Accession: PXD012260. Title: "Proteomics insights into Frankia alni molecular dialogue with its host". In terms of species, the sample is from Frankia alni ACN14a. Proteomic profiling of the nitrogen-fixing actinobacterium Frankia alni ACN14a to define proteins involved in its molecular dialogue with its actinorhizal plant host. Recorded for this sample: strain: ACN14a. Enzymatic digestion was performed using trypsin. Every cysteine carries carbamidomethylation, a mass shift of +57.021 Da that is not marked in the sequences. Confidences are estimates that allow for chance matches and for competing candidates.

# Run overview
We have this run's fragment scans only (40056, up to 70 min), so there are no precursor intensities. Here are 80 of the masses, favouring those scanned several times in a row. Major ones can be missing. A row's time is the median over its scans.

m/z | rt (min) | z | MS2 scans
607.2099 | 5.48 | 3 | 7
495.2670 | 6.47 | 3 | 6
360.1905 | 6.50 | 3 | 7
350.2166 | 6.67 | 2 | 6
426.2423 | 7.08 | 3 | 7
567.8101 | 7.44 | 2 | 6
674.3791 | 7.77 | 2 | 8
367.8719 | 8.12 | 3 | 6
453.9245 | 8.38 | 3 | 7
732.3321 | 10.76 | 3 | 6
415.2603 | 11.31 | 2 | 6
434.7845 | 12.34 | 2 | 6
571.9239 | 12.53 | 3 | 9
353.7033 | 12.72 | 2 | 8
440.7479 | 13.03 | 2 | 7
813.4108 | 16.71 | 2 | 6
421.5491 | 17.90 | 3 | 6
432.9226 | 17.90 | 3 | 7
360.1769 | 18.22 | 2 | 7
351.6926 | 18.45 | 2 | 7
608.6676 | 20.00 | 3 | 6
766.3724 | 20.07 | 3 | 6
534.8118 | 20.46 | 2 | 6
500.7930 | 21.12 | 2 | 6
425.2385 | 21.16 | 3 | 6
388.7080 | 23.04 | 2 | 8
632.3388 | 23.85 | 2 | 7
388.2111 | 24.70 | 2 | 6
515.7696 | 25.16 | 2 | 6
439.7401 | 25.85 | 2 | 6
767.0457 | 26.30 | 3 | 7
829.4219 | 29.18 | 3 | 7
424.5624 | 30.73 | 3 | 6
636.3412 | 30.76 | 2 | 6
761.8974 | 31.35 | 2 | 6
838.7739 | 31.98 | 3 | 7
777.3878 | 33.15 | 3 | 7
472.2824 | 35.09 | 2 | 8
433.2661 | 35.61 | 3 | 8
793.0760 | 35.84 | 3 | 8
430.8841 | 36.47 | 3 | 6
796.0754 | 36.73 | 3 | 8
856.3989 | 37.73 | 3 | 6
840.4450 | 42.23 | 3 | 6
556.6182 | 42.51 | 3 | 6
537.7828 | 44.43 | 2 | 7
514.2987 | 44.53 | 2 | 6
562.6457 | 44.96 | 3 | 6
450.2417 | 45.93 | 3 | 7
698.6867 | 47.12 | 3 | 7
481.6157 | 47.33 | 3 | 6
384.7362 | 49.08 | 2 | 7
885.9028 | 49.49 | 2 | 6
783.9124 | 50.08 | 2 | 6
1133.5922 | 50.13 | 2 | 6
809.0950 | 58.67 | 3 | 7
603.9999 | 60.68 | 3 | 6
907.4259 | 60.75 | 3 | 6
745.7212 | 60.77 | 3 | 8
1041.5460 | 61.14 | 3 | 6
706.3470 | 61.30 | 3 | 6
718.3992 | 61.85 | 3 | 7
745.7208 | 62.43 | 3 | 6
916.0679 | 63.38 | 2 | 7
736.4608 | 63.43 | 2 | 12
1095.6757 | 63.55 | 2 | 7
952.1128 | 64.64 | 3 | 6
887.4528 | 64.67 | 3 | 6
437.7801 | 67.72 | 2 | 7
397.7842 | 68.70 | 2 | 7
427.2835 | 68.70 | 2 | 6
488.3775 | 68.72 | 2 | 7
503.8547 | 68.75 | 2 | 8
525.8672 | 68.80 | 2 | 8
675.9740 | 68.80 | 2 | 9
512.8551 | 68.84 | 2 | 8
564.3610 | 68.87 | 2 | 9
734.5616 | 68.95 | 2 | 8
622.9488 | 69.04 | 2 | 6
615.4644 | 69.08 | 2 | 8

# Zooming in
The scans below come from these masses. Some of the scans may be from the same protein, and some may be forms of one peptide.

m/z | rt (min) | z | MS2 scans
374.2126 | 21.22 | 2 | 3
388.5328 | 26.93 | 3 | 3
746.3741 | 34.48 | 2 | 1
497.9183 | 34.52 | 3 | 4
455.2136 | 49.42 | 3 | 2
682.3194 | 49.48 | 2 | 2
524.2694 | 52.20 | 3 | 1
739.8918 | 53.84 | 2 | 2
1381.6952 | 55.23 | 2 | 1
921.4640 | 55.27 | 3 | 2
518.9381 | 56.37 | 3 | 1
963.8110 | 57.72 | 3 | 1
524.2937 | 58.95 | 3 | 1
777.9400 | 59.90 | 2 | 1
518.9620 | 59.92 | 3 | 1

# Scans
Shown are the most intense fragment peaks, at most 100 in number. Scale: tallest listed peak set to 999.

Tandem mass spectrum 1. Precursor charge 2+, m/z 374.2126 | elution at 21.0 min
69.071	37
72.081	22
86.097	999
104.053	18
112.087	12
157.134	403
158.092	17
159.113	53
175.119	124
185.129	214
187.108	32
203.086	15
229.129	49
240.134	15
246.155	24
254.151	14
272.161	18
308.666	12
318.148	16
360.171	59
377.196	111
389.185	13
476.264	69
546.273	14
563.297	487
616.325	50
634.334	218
Assignment: IASVMAR [99%]
Protein: Phosphoenolpyruvate carboxykinase [GTP] (pckG, Q0RCJ7)
Assigned peaks: 72.081 [imm(V)] | 86.097 [imm(L/I)] | 104.053 [imm(M)] | 112.087 [imm(R-NH3)] | 157.134 [a2+] | 158.092 [y1-NH3+] | 159.113 [int SV-CO] | 175.119 [y1+] | 185.129 [b2+] | 187.108 [int SV] | 203.086 [int MA] | 229.129 [y2-NH3+] | 246.155 [y2+] | 254.151 [b3-H2O+] | 272.161 [b3+] | 308.666 [y6-H2O++] | 318.148 [int SVM] | 360.171 [y3-NH3+] | 377.196 [y3+] | 389.185 [int ASVM] | 476.264 [y4+] | 546.273 [y5-NH3+] | 563.297 [y5+] | 616.325 [y6-H2O+] | 634.334 [y6+]

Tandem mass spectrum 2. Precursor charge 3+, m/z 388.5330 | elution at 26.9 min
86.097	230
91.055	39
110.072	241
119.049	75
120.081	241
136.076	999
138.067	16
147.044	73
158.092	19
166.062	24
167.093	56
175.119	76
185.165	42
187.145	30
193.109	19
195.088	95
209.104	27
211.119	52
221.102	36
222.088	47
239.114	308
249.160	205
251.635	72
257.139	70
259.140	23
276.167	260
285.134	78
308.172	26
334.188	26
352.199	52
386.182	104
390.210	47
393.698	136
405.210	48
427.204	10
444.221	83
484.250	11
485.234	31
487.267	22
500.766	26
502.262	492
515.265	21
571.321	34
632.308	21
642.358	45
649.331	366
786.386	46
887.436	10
Assignment: YITHFPETR [99%]
Protein: Phosphoenolpyruvate carboxykinase [GTP] (pckG, Q0RCJ7)
Assigned peaks: 86.097 [imm(L/I)] | 110.072 [imm(H)] | 120.081 [imm(F)] | 136.076 [imm(Y)] | 158.092 [y1-NH3+] | 175.119 [y1+] | 211.119 [int TH-CO] | 221.102 [int TH-H2O] | 239.114 [int TH] | 249.160 [a2+] | 251.635 [y4++] | 257.139 [int HF-CO] | 276.167 [y2+] | 285.134 [int HF] | 334.188 [int ITH-H2O] | 352.199 [int ITH] | 386.182 [int THF] | 393.698 [y6++] | 405.210 [y3+] | 444.221 [y7++] | 484.250 [y4-H2O+] | 485.234 [y4-NH3+] | 487.267 [a4+] | 500.766 [y8++] | 502.262 [y4+] | 515.265 [b4+] | 632.308 [y5-NH3+] | 649.331 [y5+] | 786.386 [y6+] | 887.436 [y7+]

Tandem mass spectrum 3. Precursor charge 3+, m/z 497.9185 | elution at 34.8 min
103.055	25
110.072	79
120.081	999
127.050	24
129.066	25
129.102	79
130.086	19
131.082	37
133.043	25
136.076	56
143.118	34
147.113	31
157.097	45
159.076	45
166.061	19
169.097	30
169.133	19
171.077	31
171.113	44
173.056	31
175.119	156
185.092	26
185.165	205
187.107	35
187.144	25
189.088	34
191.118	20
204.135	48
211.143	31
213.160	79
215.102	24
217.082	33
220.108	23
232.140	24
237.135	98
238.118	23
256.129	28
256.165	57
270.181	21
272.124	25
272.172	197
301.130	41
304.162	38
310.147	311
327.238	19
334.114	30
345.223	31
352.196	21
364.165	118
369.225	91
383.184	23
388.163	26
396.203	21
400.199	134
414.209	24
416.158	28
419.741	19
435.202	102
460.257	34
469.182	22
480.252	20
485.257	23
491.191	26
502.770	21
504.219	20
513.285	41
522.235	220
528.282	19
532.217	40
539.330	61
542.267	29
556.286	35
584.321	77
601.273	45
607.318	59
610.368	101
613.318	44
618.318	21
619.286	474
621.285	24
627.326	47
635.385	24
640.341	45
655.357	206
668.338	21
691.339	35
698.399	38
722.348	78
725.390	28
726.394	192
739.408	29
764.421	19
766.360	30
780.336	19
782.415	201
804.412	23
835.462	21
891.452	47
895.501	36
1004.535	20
Assignment: VHYIAAAFPSACGK [99%]
Protein: Phosphoenolpyruvate carboxykinase [GTP] (pckG, Q0RCJ7)
Assigned peaks: 110.072 [imm(H)] | 120.081 [imm(F)] | 129.102 [y1-H2O+] | 130.086 [y1-NH3+] | 131.082 [int SA-CO] | 133.043 [imm(C(cam))] | 136.076 [imm(Y)] | 147.113 [y1+] | 157.097 [int PS-CO] | 159.076 [int SA] | 185.092 [int PS] | 187.107 [y2-NH3+] | 204.135 [y2+] | 237.135 [b2+] | 238.118 [int PSA-H2O] | 256.129 [int PSA] | 256.165 [int IAA] | 301.130 [int HY] | 310.147 [y6++] | 364.165 [y3+] | 400.199 [b3+] | 416.158 [int PSAC] | 435.202 [y4+] | 504.219 [y5-H2O+] | 513.285 [b4+] | 522.235 [y5+] | 584.321 [b5+] | 601.273 [y6-H2O+] | 619.286 [y6+] | 655.357 [b6+] | 698.399 [a7+] | 726.394 [b7+] | 766.360 [y7+]
Probable co-eluting peptide: GDVDFDAVR/2 at m/z 497.23, with 173.056 [b2+] | 175.119 [y1+] | 272.124 [b3+] | 345.223 [y3+] | 607.318 [y5+] | 722.348 [y6+]

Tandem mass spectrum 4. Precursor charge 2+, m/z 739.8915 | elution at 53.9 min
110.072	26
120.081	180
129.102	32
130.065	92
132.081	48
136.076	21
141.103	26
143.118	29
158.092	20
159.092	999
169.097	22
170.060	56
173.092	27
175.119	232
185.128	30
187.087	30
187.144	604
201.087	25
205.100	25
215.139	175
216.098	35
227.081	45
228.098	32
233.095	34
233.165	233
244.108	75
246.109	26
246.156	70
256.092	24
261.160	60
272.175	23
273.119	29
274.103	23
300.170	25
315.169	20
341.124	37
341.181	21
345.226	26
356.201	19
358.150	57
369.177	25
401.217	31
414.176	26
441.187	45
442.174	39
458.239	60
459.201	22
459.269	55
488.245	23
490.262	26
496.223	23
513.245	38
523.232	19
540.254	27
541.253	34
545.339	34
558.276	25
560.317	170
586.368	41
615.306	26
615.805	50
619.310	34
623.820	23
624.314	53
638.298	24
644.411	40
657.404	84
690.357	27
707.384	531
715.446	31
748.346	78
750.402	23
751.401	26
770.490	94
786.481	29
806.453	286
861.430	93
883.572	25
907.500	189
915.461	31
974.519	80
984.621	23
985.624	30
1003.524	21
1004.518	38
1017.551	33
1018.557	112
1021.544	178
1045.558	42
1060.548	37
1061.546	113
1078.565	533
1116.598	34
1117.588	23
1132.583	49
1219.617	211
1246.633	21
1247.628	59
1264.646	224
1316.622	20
Assignment: TLWGNTVFTNVAR [99%]
Protein: Phosphoenolpyruvate carboxykinase [GTP] (pckG, Q0RCJ7)
Assigned peaks: 120.081 [imm(F)] | 158.092 [y1-NH3+] | 159.092 [imm(W)] | 175.119 [y1+] | 187.144 [a2+] | 215.139 [b2+] | 216.098 [int NT] | 244.108 [int WG] | 246.156 [y2+] | 272.175 [int LW-CO] | 273.119 [int GNT] | 300.170 [int LW] | 315.169 [int NTV] | 345.226 [y3+] | 358.150 [int WGN] | 401.217 [b3+] | 458.239 [b4+] | 459.201 [int WGNT] | 459.269 [y4+] | 560.317 [y5+] | 623.820 [y11-H2O++] | 624.314 [y11-NH3++] | 690.357 [y6-NH3+] | 707.384 [y6+] | 806.453 [y7+] | 907.500 [y8+] | 1003.524 [y9-H2O+] | 1004.518 [y9-NH3+] | 1021.544 [y9+] | 1060.548 [y10-H2O+] | 1061.546 [y10-NH3+] | 1078.565 [y10+] | 1246.633 [y11-H2O+] | 1247.628 [y11-NH3+] | 1264.646 [y11+]
Probable co-eluting peptide: KTNDVAGDGTTTATILAQALVR/3 at m/z 739.40, with 586.368 [y5+] | 657.404 [y6+] | 770.490 [y7+] | 883.572 [y8+] | 984.621 [y9+]

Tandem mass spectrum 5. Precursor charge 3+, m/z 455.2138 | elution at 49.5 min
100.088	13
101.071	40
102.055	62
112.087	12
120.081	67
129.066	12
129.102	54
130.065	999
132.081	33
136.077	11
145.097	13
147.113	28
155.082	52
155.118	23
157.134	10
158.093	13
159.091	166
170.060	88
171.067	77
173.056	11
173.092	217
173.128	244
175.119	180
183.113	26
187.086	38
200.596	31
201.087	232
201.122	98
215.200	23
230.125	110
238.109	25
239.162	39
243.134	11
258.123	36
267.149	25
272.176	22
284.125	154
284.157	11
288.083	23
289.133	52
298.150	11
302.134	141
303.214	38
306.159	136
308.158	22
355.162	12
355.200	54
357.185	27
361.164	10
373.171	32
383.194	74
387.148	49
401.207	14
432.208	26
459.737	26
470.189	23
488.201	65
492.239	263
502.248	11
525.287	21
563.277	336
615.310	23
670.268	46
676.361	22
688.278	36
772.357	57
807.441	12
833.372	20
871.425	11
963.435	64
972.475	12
Assignment: AETVGDDIAWMR [99%]
Protein: Phosphoenolpyruvate carboxykinase [GTP] (pckG, Q0RCJ7)
Assigned peaks: 102.055 [imm(E)] | 112.087 [imm(R-NH3)] | 158.093 [y1-NH3+] | 159.091 [imm(W)] | 173.056 [int GD] | 173.092 [a2+] | 173.128 [int TV-CO] | 175.119 [y1+] | 183.113 [int TV-H2O] | 201.087 [b2+] | 201.122 [int TV] | 238.109 [y3-NH3++] | 258.123 [int AW] | 284.125 [b3-H2O+] | 288.083 [int GDD] | 289.133 [y2-NH3+] | 302.134 [b3+] | 306.159 [y2+] | 373.171 [int TVGD] | 383.194 [b4-H2O+] | 387.148 [int VGDD] | 401.207 [b4+] | 492.239 [y3+] | 502.248 [int IAWM] | 563.277 [y4+] | 670.268 [b7-H2O+] | 676.361 [y5+] | 688.278 [b7+] | 963.435 [y8+]

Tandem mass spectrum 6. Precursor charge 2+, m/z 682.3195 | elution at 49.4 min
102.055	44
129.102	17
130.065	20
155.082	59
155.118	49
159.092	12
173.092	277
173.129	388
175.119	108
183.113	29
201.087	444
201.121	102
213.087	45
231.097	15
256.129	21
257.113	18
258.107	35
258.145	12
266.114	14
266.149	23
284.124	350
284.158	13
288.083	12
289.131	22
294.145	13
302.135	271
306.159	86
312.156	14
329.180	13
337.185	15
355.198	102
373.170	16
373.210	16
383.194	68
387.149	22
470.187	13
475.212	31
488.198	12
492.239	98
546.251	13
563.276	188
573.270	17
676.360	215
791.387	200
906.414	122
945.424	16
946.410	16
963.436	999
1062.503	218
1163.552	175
Same neutral mass as scan 5, at another charge and at about the same time. The peaks in common include scan 5's b2+, b3+, y1+, y2+, y3+, y4+, y5+ and y8+.
Assignment: AETVGDDIAWMR [99%]
Protein: Phosphoenolpyruvate carboxykinase [GTP] (pckG, Q0RCJ7)
Assigned peaks: 102.055 [imm(E)] | 159.092 [imm(W)] | 173.092 [a2+] | 173.129 [int TV-CO] | 175.119 [y1+] | 183.113 [int TV-H2O] | 201.087 [b2+] | 201.121 [int TV] | 213.087 [int ET-H2O] | 231.097 [int ET] | 258.145 [int TVG] | 284.124 [b3-H2O+] | 288.083 [int GDD] | 289.131 [y2-NH3+] | 302.135 [b3+] | 306.159 [y2+] | 373.170 [int TVGD] | 383.194 [b4-H2O+] | 387.149 [int VGDD] | 475.212 [y3-NH3+] | 492.239 [y3+] | 546.251 [y4-NH3+] | 563.276 [y4+] | 573.270 [y10-H2O++] | 676.360 [y5+] | 791.387 [y6+] | 906.414 [y7+] | 945.424 [y8-H2O+] | 946.410 [y8-NH3+] | 963.436 [y8+] | 1062.503 [y9+] | 1163.552 [y10+]

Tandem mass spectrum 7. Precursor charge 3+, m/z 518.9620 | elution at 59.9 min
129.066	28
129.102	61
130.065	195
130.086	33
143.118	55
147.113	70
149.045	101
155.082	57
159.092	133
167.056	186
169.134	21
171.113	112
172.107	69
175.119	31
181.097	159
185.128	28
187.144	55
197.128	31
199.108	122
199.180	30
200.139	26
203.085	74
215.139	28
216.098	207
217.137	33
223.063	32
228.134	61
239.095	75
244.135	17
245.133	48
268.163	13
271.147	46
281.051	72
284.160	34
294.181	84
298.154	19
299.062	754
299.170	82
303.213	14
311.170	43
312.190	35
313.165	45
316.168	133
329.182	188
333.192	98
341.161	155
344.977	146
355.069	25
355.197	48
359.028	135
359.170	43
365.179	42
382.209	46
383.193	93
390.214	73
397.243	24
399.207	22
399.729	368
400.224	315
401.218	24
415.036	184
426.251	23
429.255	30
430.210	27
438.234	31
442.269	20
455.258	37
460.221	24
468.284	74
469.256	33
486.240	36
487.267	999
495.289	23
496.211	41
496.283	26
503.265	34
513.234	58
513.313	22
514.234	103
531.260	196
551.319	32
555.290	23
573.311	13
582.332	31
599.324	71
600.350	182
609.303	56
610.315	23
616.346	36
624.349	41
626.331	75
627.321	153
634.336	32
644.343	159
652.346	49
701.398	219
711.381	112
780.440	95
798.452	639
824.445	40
Assignment: TNLAMLIPTLPGWK [99%]
Protein: Phosphoenolpyruvate carboxykinase [GTP] (pckG, Q0RCJ7)
Assigned peaks: 129.102 [y1-H2O+] | 130.086 [y1-NH3+] | 147.113 [y1+] | 155.082 [int PG] | 159.092 [imm(W)] | 171.113 [int PT-CO] | 181.097 [int PT-H2O] | 185.128 [int LA] | 187.144 [int TL-CO] | 197.128 [int TL-H2O] | 199.108 [int PT] | 200.139 [int NL-CO] | 203.085 [int AM] | 215.139 [int TL] | 216.098 [b2+] | 217.137 [int ML-CO] | 228.134 [int NL] | 244.135 [y4++] | 245.133 [int ML] | 294.181 [int IPT-H2O] | 299.170 [int NLA] | 311.170 [b3-H2O+] | 312.190 [int IPT] | 316.168 [y2-NH3+] | 329.182 [b3+] | 333.192 [y2+] | 341.161 [int PGW] | 382.209 [b4-H2O+] | 383.193 [b4-NH3+] | 390.214 [y3+] | 399.729 [y7++] | 400.224 [b4+] | 429.255 [int LAML] | 430.210 [int NLAM] | 469.256 [y4-H2O+] | 487.267 [y4+] | 503.265 [a5+] | 514.234 [b5-NH3+] | 531.260 [b5+] | 600.350 [y5+] | 616.346 [a6+] | 626.331 [b6-H2O+] | 627.321 [b6-NH3+] | 644.343 [b6+] | 652.346 [int PTLPGW] | 701.398 [y6+] | 780.440 [y7-H2O+] | 798.452 [y7+]

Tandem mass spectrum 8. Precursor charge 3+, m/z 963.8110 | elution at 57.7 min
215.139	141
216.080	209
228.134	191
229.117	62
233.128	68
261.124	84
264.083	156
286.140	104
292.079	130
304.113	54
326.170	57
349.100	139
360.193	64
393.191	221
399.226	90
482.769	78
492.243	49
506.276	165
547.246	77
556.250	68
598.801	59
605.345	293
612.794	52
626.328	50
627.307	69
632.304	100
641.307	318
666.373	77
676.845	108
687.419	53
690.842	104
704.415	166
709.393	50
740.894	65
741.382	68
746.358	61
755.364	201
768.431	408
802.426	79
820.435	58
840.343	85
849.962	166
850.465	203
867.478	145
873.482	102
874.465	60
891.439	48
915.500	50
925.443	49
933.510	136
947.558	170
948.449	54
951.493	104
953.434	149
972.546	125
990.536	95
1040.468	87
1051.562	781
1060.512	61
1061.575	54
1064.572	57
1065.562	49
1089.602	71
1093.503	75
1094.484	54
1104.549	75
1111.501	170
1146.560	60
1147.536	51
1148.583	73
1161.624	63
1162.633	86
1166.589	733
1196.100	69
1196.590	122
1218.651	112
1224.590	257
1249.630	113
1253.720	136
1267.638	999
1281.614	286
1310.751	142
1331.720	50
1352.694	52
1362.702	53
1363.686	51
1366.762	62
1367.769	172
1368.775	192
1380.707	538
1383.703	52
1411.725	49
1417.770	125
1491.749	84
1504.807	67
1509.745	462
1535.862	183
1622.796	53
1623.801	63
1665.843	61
Assignment: CMGPLGSHISALGVEITDSPYVVISMR [99%]
Protein: Phosphoenolpyruvate carboxykinase [GTP] (pckG, Q0RCJ7)
Assigned peaks: 215.139 [int IT] | 229.117 [int VE] | 233.128 [int PY-CO] | 261.124 [int PY] | 264.083 [a2+] | 286.140 [int GVE] | 292.079 [b2+] | 304.113 [int TDS] | 349.100 [b3+] | 360.193 [int PYV] | 393.191 [y3+] | 399.226 [int LGVE] | 482.769 [y8++] | 506.276 [y4+] | 547.246 [b11-H2O++] | 556.250 [b11++] | 605.345 [y5+] | 612.794 [b12++] | 632.304 [b13-H2O++] | 641.307 [b13++] | 690.842 [b14++] | 704.415 [y6+] | 746.358 [b15-H2O++] | 755.364 [b15++] | 840.343 [b8+] | 867.478 [y7+] | 925.443 [a9+] | 953.434 [b9+] | 1040.468 [b10+] | 1051.562 [y9+] | 1093.503 [b21++] | 1111.501 [b11+] | 1148.583 [y10-H2O+] | 1166.589 [y10+] | 1196.590 [a12+] | 1224.590 [b12+] | 1249.630 [y11-H2O+] | 1267.638 [y11+] | 1281.614 [b13+] | 1362.702 [y12-H2O+] | 1363.686 [y12-NH3+] | 1380.707 [y12+] | 1491.749 [y13-H2O+] | 1622.796 [b16+] | 1623.801 [b16+ 13C] | 1665.843 [y15+]

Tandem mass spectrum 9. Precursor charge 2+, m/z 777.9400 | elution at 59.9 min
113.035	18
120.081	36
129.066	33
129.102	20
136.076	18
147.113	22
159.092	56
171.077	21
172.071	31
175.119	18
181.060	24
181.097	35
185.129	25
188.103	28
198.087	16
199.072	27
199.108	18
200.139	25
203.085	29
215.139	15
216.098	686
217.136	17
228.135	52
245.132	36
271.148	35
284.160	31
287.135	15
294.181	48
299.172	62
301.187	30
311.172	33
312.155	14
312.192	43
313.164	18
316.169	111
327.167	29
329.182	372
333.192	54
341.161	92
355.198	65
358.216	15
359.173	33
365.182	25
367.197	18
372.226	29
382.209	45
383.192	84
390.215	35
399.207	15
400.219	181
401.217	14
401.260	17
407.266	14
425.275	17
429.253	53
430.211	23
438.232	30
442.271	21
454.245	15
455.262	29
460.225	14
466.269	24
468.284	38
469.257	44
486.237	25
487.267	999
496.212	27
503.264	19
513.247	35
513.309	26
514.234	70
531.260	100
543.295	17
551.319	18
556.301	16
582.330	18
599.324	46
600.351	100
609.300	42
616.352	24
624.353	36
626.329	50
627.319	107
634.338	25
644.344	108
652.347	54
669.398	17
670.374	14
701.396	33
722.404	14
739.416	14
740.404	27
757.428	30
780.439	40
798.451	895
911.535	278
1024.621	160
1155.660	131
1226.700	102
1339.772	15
The same neutral mass as scan 7, at another charge and at about the same time. Shared peaks include that scan's b6+, y1+, y2+, y3+, y4+, y5+, y6+ and y7+.
Assignment: TNLAMLIPTLPGWK [99%]
Protein: Phosphoenolpyruvate carboxykinase [GTP] (pckG, Q0RCJ7)
Assigned peaks: 129.102 [y1-H2O+] | 147.113 [y1+] | 159.092 [imm(W)] | 181.097 [int PT-H2O] | 185.129 [int LA] | 188.103 [a2+] | 198.087 [b2-H2O+] | 199.072 [b2-NH3+] | 199.108 [int PT] | 200.139 [int NL-CO] | 203.085 [int AM] | 215.139 [int TL] | 216.098 [b2+] | 217.136 [int ML-CO] | 228.135 [int NL] | 245.132 [int ML] | 294.181 [int IPT-H2O] | 299.172 [int NLA] | 301.187 [a3+] | 311.172 [b3-H2O+] | 312.155 [b3-NH3+] | 312.192 [int IPT] | 316.169 [y2-NH3+] | 329.182 [b3+] | 333.192 [y2+] | 341.161 [int PGW] | 358.216 [int MLI] | 372.226 [a4+] | 382.209 [b4-H2O+] | 383.192 [b4-NH3+] | 390.215 [y3+] | 400.219 [b4+] | 425.275 [int LIPT] | 429.253 [int LAML] | 430.211 [int NLAM] | 454.245 [int LPGW] | 466.269 [int PTLPG] | 469.257 [y4-H2O+] | 487.267 [y4+] | 503.264 [a5+] | 513.247 [b5-H2O+] | 514.234 [b5-NH3+] | 531.260 [b5+] | 600.351 [y5+] | 616.352 [a6+] | 626.329 [b6-H2O+] | 627.319 [b6-NH3+] | 644.344 [b6+] | 652.347 [int PTLPGW] | 701.396 [y6+] | 739.416 [b7-H2O+] | 740.404 [b7-NH3+] | 757.428 [b7+] | 780.439 [y7-H2O+] | 798.451 [y7+] | 911.535 [y8+] | 1024.621 [y9+] | 1155.660 [y10+] | 1226.700 [y11+] | 1339.772 [y12+]

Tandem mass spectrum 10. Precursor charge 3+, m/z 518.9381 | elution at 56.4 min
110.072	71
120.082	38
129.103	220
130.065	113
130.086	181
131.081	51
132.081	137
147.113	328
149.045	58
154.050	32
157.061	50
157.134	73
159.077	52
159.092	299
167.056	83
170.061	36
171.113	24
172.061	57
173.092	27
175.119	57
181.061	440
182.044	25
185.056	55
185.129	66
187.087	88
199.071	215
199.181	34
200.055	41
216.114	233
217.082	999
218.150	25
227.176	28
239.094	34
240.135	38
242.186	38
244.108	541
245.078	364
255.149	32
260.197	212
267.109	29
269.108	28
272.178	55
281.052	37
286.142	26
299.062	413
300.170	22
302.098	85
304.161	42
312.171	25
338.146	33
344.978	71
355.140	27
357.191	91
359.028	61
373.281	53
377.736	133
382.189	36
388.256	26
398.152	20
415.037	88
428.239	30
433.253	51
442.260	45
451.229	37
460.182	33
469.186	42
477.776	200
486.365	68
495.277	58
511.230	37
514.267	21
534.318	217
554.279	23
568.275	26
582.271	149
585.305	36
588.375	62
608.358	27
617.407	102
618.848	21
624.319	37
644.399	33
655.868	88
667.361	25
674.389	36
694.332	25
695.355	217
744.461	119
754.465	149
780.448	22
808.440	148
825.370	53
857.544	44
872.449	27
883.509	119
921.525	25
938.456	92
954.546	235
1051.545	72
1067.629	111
Assignment: DEGWLAEHMLILK [99%]
Protein: Phosphoenolpyruvate carboxykinase [GTP] (pckG, Q0RCJ7)
Assigned peaks: 110.072 [imm(H)] | 129.103 [y1-H2O+] | 130.086 [y1-NH3+] | 147.113 [y1+] | 157.134 [int LA-CO] | 159.092 [imm(W)] | 185.129 [int LA] | 199.181 [int LI-CO] | 216.114 [int GW-CO] | 217.082 [a2+] | 227.176 [int LI] | 242.186 [y2-H2O+] | 244.108 [int GW] | 245.078 [b2+] | 260.197 [y2+] | 267.109 [int EH] | 269.108 [int HM] | 272.178 [int WL-CO] | 300.170 [int WL] | 302.098 [b3+] | 338.146 [int AEH] | 357.191 [int GWL] | 373.281 [y3+] | 377.736 [y6++] | 382.189 [int HML] | 398.152 [int EHM] | 433.253 [y7-H2O++] | 442.260 [y7++] | 451.229 [int LAEH] | 469.186 [int AEHM] | 477.776 [y8++] | 486.365 [y4+] | 495.277 [int HMLI] | 511.230 [int EHML] | 534.318 [y9++] | 617.407 [y5+] | 618.848 [y10-NH3++] | 655.868 [y11++] | 754.465 [y6+] | 883.509 [y7+] | 954.546 [y8+] | 1067.629 [y9+]
Probable co-eluting peptide: SALGANALLGVSLAVAK/3 at m/z 518.98, with 159.077 [b2+] | 218.150 [y2+] | 388.256 [y4+] | 514.267 [b6+] | 588.375 [y6+] | 744.461 [y8+] | 857.544 [y9+]

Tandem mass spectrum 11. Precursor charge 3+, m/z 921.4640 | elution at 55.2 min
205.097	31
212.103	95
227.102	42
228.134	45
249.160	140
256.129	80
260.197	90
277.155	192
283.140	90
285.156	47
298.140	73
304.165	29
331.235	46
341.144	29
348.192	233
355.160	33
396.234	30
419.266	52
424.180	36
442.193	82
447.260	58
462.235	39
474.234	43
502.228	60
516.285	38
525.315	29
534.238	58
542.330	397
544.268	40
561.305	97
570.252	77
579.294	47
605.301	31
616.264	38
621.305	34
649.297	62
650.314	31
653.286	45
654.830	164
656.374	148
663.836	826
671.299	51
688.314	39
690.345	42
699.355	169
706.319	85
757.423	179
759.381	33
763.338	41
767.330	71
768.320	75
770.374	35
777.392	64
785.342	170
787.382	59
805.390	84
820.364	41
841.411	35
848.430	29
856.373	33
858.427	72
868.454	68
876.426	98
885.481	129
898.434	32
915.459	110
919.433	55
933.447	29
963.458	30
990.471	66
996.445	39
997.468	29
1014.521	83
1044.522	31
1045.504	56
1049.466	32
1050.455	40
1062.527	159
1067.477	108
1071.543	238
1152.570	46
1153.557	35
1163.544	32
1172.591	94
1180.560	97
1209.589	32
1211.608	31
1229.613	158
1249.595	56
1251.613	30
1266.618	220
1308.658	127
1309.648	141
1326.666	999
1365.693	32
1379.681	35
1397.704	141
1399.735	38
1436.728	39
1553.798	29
Assignment: LYAVNPEAGFFGVAPGTGEQTNPNAIK [99%]
Protein: Phosphoenolpyruvate carboxykinase [GTP] (pckG, Q0RCJ7)
Assigned peaks: 205.097 [int GF] | 212.103 [int NP] | 227.102 [int PE] | 228.134 [int GVA] | 249.160 [a2+] | 256.129 [int PGT] | 260.197 [y2+] | 277.155 [b2+] | 283.140 [int PNA] | 285.156 [int AVN] | 298.140 [int PEA] | 304.165 [int FGV] | 331.235 [y3+] | 341.144 [int NPE] | 348.192 [b3+] | 355.160 [int PEAG] | 419.266 [a4+] | 442.193 [int PGTGE] | 447.260 [b4+] | 502.228 [int PEAGF] | 542.330 [y5+] | 561.305 [b5+] | 570.252 [int PGTGEQ] | 649.297 [int PEAGFF] | 654.830 [y13-H2O++] | 656.374 [y6+] | 663.836 [y13++] | 690.345 [y14-H2O++] | 699.355 [y14++] | 757.423 [y7+] | 770.374 [b7-NH3+] | 841.411 [b8-NH3+] | 868.454 [y8-NH3+] | 885.481 [y8+] | 898.434 [b9-NH3+] | 915.459 [b9+] | 1014.521 [y9+] | 1044.522 [b10-H2O+] | 1045.504 [b10-NH3+] | 1062.527 [b10+] | 1071.543 [y10+] | 1172.591 [y11+] | 1209.589 [b11+] | 1211.608 [y12-H2O+] | 1229.613 [y12+] | 1249.595 [b12-NH3+] | 1266.618 [b12+] | 1308.658 [y13-H2O+] | 1309.648 [y13-NH3+] | 1326.666 [y13+] | 1365.693 [b13+] | 1379.681 [y14-H2O+] | 1397.704 [y14+] | 1436.728 [b14+] | 1553.798 [y16+]

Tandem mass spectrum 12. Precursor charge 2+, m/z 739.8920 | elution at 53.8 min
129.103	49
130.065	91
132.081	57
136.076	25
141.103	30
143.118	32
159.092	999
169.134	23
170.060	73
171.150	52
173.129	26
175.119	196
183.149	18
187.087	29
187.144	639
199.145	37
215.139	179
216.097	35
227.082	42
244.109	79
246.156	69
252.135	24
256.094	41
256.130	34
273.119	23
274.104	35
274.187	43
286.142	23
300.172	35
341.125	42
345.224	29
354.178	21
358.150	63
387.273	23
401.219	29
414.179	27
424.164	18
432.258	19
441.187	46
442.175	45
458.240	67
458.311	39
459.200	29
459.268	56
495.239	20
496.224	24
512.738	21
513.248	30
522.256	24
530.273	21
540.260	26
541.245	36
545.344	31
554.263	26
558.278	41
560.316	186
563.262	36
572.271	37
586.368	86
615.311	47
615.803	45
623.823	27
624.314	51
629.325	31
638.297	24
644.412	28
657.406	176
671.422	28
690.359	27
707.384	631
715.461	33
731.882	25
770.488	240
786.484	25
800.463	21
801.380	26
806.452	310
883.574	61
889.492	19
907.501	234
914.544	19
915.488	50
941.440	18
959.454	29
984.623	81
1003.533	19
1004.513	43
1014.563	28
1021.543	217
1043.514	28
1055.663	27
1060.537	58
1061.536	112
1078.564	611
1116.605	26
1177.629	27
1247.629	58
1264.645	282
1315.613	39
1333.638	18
Same precursor as scan 4 and at about the same time. The peaks in common include scan 4's y4+, y5+, y6+, y7+, y8+, y9+, y10+ and y11+.
Assignment: TLWGNTVFTNVAR [99%]
Protein: Phosphoenolpyruvate carboxykinase [GTP] (pckG, Q0RCJ7)
Assigned peaks: 159.092 [imm(W)] | 175.119 [y1+] | 187.144 [a2+] | 215.139 [b2+] | 216.097 [int NT] | 244.109 [int WG] | 246.156 [y2+] | 273.119 [int GNT] | 300.172 [int LW] | 345.224 [y3+] | 358.150 [int WGN] | 401.219 [b3+] | 458.240 [b4+] | 459.200 [int WGNT] | 459.268 [y4+] | 560.316 [y5+] | 623.823 [y11-H2O++] | 624.314 [y11-NH3++] | 690.359 [y6-NH3+] | 707.384 [y6+] | 806.452 [y7+] | 889.492 [y8-H2O+] | 907.501 [y8+] | 1003.533 [y9-H2O+] | 1004.513 [y9-NH3+] | 1021.543 [y9+] | 1061.536 [y10-NH3+] | 1078.564 [y10+] | 1247.629 [y11-NH3+] | 1264.645 [y11+]
Probable co-eluting peptide: KTNDVAGDGTTTATILAQALVR/3 at m/z 739.40, with 274.187 [y2+] | 387.273 [y3+] | 458.311 [y4+] | 586.368 [y5+] | 629.325 [b6+] | 657.406 [y6+] | 770.488 [y7+] | 801.380 [b8+] | 883.574 [y8+] | 984.623 [y9+] | 1055.663 [y10+]

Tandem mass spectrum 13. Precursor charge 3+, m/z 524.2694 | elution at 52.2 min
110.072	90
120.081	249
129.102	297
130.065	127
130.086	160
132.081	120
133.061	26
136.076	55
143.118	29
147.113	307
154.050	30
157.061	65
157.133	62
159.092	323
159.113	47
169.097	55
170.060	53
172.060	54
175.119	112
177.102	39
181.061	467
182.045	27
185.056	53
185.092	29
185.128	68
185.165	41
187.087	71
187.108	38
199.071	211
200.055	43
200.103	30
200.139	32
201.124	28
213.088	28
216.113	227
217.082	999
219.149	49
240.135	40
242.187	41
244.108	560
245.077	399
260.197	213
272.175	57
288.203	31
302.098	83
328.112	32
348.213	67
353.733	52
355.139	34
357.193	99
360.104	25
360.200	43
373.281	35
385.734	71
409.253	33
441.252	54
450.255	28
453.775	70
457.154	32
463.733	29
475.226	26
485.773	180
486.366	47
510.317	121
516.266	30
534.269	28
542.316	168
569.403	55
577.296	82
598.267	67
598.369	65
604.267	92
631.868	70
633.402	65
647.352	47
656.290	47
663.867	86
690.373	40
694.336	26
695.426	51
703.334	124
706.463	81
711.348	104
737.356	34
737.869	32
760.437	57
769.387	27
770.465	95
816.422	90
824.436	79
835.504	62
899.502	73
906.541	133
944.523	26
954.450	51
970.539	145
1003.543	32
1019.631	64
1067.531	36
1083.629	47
Relative to scan 10, the neutral mass is about 15.99 Da heavier. The peaks in common include scan 10's b2+, b3+, y1+, y2+, y3+ and y4+. Shifted by that mass, divided by the ion's charge: scan 10's y5+ to 633.402, y6+ to 770.465, y6++ to 385.734, y7+ to 899.502, y7++ to 450.255.
Assignment: DEGWLAEHM[Oxidation]LILK [99%]
Protein: Phosphoenolpyruvate carboxykinase [GTP] (pckG, Q0RCJ7)
Assigned peaks: 110.072 [imm(H)] | 129.102 [y1-H2O+] | 130.086 [y1-NH3+] | 147.113 [y1+] | 159.092 [imm(W)] | 217.082 [a2+] | 242.187 [y2-H2O+] | 245.077 [b2+] | 260.197 [y2+] | 302.098 [b3+] | 353.733 [y6-CH4SO++] | 357.193 [int GWL] | 373.281 [y3+] | 385.734 [y6++] | 441.252 [y7-H2O++] | 450.255 [y7++] | 453.775 [y8-CH4SO++] | 485.773 [y8++] | 486.366 [y4+] | 510.317 [y9-CH4SO++] | 542.316 [y9++] | 569.403 [y5-CH4SO+] | 631.868 [y11-CH4SO++] | 633.402 [y5+] | 663.867 [y11++] | 706.463 [y6-CH4SO+] | 770.465 [y6+] | 835.504 [y7-CH4SO+] | 899.502 [y7+] | 906.541 [y8-CH4SO+] | 970.539 [y8+] | 1019.631 [y9-CH4SO+] | 1083.629 [y9+]

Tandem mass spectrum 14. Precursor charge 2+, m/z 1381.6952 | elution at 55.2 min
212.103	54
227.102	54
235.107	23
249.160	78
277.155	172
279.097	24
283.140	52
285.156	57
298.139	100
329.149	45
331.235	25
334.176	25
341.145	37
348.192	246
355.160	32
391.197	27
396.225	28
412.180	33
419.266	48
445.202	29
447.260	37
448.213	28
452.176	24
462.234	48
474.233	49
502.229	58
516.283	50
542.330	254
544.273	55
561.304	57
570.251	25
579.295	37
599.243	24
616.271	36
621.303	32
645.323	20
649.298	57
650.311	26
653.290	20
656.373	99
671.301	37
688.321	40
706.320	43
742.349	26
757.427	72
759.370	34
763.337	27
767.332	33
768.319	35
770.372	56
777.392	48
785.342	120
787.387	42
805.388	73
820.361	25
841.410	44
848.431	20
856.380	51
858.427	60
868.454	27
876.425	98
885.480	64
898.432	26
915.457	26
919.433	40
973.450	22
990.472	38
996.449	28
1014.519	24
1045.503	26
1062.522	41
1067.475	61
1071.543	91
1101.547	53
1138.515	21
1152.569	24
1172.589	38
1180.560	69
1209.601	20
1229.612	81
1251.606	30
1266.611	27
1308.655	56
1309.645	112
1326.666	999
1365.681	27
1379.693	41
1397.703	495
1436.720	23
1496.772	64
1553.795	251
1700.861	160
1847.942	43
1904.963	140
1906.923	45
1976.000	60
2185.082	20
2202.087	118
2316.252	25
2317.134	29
Same neutral mass as scan 11, at another charge and at about the same time. Recurring here: scan 11's y8+, y9+, y10+, y11+, y12+, y13+, y14+ and y16+.
Assignment: LYAVNPEAGFFGVAPGTGEQTNPNAIK [99%]
Protein: Phosphoenolpyruvate carboxykinase [GTP] (pckG, Q0RCJ7)
Assigned peaks: 212.103 [int NP] | 227.102 [int PE] | 235.107 [int YA] | 249.160 [a2+] | 277.155 [b2+] | 283.140 [int PNA] | 285.156 [int AVN] | 298.139 [int PEA] | 331.235 [y3+] | 334.176 [int YAV] | 341.145 [int NPE] | 348.192 [b3+] | 355.160 [int PEAG] | 396.225 [int PNAI] | 412.180 [int NPEA] | 419.266 [a4+] | 447.260 [b4+] | 502.229 [int PEAGF] | 542.330 [y5+] | 544.273 [b5-NH3+] | 561.304 [b5+] | 570.251 [int PGTGEQ] | 649.298 [int PEAGFF] | 656.373 [y6+] | 757.427 [y7+] | 770.372 [b7-NH3+] | 777.392 [y16++] | 841.410 [b8-NH3+] | 858.427 [b8+] | 868.454 [y8-NH3+] | 885.480 [y8+] | 898.432 [b9-NH3+] | 915.457 [b9+] | 1014.519 [y9+] | 1045.503 [b10-NH3+] | 1062.522 [b10+] | 1071.543 [y10+] | 1101.547 [y22++] | 1172.589 [y11+] | 1209.601 [b11+] | 1229.612 [y12+] | 1266.611 [b12+] | 1308.655 [y13-H2O+] | 1309.645 [y13-NH3+] | 1326.666 [y13+] | 1365.681 [b13+] | 1379.693 [y14-H2O+] | 1397.703 [y14+] | 1436.720 [b14+] | 1496.772 [y15+] | 1553.795 [y16+] | 1700.861 [y17+] | 1847.942 [y18+] | 1904.963 [y19+] | 1976.000 [y20+] | 2202.087 [y22+]

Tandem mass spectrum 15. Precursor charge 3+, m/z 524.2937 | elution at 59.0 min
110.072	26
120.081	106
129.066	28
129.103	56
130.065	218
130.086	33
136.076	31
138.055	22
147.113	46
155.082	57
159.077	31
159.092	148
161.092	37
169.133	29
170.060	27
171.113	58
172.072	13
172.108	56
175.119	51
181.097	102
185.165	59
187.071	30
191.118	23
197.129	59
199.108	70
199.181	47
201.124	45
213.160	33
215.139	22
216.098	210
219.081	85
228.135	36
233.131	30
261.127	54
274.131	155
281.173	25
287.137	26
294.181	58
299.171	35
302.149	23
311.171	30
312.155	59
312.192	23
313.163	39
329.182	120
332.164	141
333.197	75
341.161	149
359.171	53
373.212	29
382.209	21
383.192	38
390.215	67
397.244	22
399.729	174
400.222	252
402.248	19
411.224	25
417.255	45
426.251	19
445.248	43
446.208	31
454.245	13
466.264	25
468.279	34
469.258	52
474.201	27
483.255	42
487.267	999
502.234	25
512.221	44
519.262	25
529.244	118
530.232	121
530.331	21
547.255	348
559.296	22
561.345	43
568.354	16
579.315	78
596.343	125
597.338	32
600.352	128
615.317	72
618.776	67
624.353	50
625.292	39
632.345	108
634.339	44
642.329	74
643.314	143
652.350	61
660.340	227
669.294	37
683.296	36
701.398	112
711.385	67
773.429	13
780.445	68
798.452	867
Compared with scan 9, this peptide measures about 15.99 Da heavier. Shared peaks include scan 9's b4+, y1+, y2+, y3+, y4+, y5+, y6+ and y7+. Shifted by that mass: scan 9's b5+ to 547.255, b6+ to 660.340, b7+ to 773.429.
Assignment: TNLAM[Oxidation]LIPTLPGWK [99%]
Protein: Phosphoenolpyruvate carboxykinase [GTP] (pckG, Q0RCJ7)
Assigned peaks: 129.103 [y1-H2O+] | 130.086 [y1-NH3+] | 147.113 [y1+] | 155.082 [int PG] | 159.092 [imm(W)] | 171.113 [int PT-CO] | 181.097 [int PT-H2O] | 197.129 [int TL-H2O] | 199.108 [int PT] | 215.139 [int TL] | 216.098 [b2+] | 219.081 [int AM[Oxidation]] | 228.135 [int NL] | 233.131 [int M[Oxidation]L-CO] | 261.127 [int M[Oxidation]L] | 294.181 [int IPT-H2O] | 299.171 [int NLA] | 311.171 [b3-H2O+] | 312.155 [b3-NH3+] | 312.192 [int IPT] | 329.182 [b3+] | 332.164 [int LAM[Oxidation]] | 333.197 [y2+] | 341.161 [int PGW] | 382.209 [b4-H2O+] | 383.192 [b4-NH3+] | 390.215 [y3+] | 399.729 [y7++] | 400.222 [b4+] | 445.248 [int LAM[Oxidation]L] | 446.208 [int NLAM[Oxidation]] | 454.245 [int LPGW] | 466.264 [int PTLPG] | 469.258 [y4-H2O+] | 483.255 [b5-CH4SO+] | 487.267 [y4+] | 519.262 [a5+] | 529.244 [b5-H2O+] | 530.232 [b5-NH3+] | 547.255 [b5+] | 596.343 [b6-CH4SO+] | 600.352 [y5+] | 632.345 [a6+] | 642.329 [b6-H2O+] | 643.314 [b6-NH3+] | 652.350 [int PTLPGW] | 660.340 [b6+] | 701.398 [y6+] | 773.429 [b7+] | 780.445 [y7-H2O+] | 798.452 [y7+]

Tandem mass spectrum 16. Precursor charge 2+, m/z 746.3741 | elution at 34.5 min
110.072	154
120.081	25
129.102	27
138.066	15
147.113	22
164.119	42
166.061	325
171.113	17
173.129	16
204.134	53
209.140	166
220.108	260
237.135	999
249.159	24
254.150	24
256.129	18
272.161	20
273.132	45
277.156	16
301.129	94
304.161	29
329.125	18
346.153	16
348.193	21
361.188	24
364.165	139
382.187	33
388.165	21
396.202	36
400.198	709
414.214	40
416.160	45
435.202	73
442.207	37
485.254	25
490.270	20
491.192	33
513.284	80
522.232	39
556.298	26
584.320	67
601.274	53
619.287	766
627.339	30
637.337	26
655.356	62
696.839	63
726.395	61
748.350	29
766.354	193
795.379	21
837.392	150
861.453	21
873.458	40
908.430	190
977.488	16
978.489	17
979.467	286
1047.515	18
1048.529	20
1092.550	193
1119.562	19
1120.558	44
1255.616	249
Same neutral mass as scan 3, in a different charge state and at about the same time. Shared peaks include scan 3's b7+, y1+, y2+, y3+, y4+, y5+, y6+ and y7+.
Assignment: VHYIAAAFPSACGK [99%]
Protein: Phosphoenolpyruvate carboxykinase [GTP] (pckG, Q0RCJ7)
Assigned peaks: 110.072 [imm(H)] | 120.081 [imm(F)] | 129.102 [y1-H2O+] | 147.113 [y1+] | 204.134 [y2+] | 209.140 [a2+] | 237.135 [b2+] | 249.159 [int YI-CO] | 256.129 [int PSA] | 273.132 [int HY-CO] | 277.156 [int YI] | 301.129 [int HY] | 346.153 [y3-H2O+] | 348.193 [int YIA] | 361.188 [int AAAF] | 364.165 [y3+] | 382.187 [b3-H2O+] | 400.198 [b3+] | 414.214 [int HYI] | 416.160 [int PSAC] | 435.202 [y4+] | 485.254 [int HYIA] | 513.284 [b4+] | 522.232 [y5+] | 584.320 [b5+] | 601.274 [y6-H2O+] | 619.287 [y6+] | 655.356 [b6+] | 696.839 [y13++] | 726.395 [b7+] | 748.350 [y7-H2O+] | 766.354 [y7+] | 837.392 [y8+] | 873.458 [b8+] | 908.430 [y9+] | 979.467 [y10+] | 1092.550 [y11+] | 1255.616 [y12+]

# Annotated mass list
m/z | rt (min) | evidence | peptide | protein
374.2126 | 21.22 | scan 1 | IASVMAR | pckG
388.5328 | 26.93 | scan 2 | YITHFPETR | pckG
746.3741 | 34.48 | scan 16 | VHYIAAAFPSACGK | pckG
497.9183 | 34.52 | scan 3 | VHYIAAAFPSACGK | pckG
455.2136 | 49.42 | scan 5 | AETVGDDIAWMR | pckG
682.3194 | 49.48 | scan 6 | AETVGDDIAWMR | pckG
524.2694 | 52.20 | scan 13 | DEGWLAEHM[Oxidation]LILK | pckG
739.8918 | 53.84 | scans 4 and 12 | TLWGNTVFTNVAR | pckG
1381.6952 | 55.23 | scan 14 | LYAVNPEAGFFGVAPGTGEQTNPNAIK | pckG
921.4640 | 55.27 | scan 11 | LYAVNPEAGFFGVAPGTGEQTNPNAIK | pckG
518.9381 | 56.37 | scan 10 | DEGWLAEHMLILK | pckG
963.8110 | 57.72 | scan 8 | CMGPLGSHISALGVEITDSPYVVISMR | pckG
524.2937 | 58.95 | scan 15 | TNLAM[Oxidation]LIPTLPGWK | pckG
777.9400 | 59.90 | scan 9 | TNLAMLIPTLPGWK | pckG
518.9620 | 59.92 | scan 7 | TNLAMLIPTLPGWK | pckG

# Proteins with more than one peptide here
- Scans 1, 2, 3, 4, 5, 6, 7, 8, 9, 10, 11, 12, 13, 14, 15 and 16: 9 peptides of Phosphoenolpyruvate carboxykinase [GTP] (pckG, Q0RCJ7). These scans cover residues 132-158, 204-212, 236-255, 263-302 and 309-348 of its 607 residues.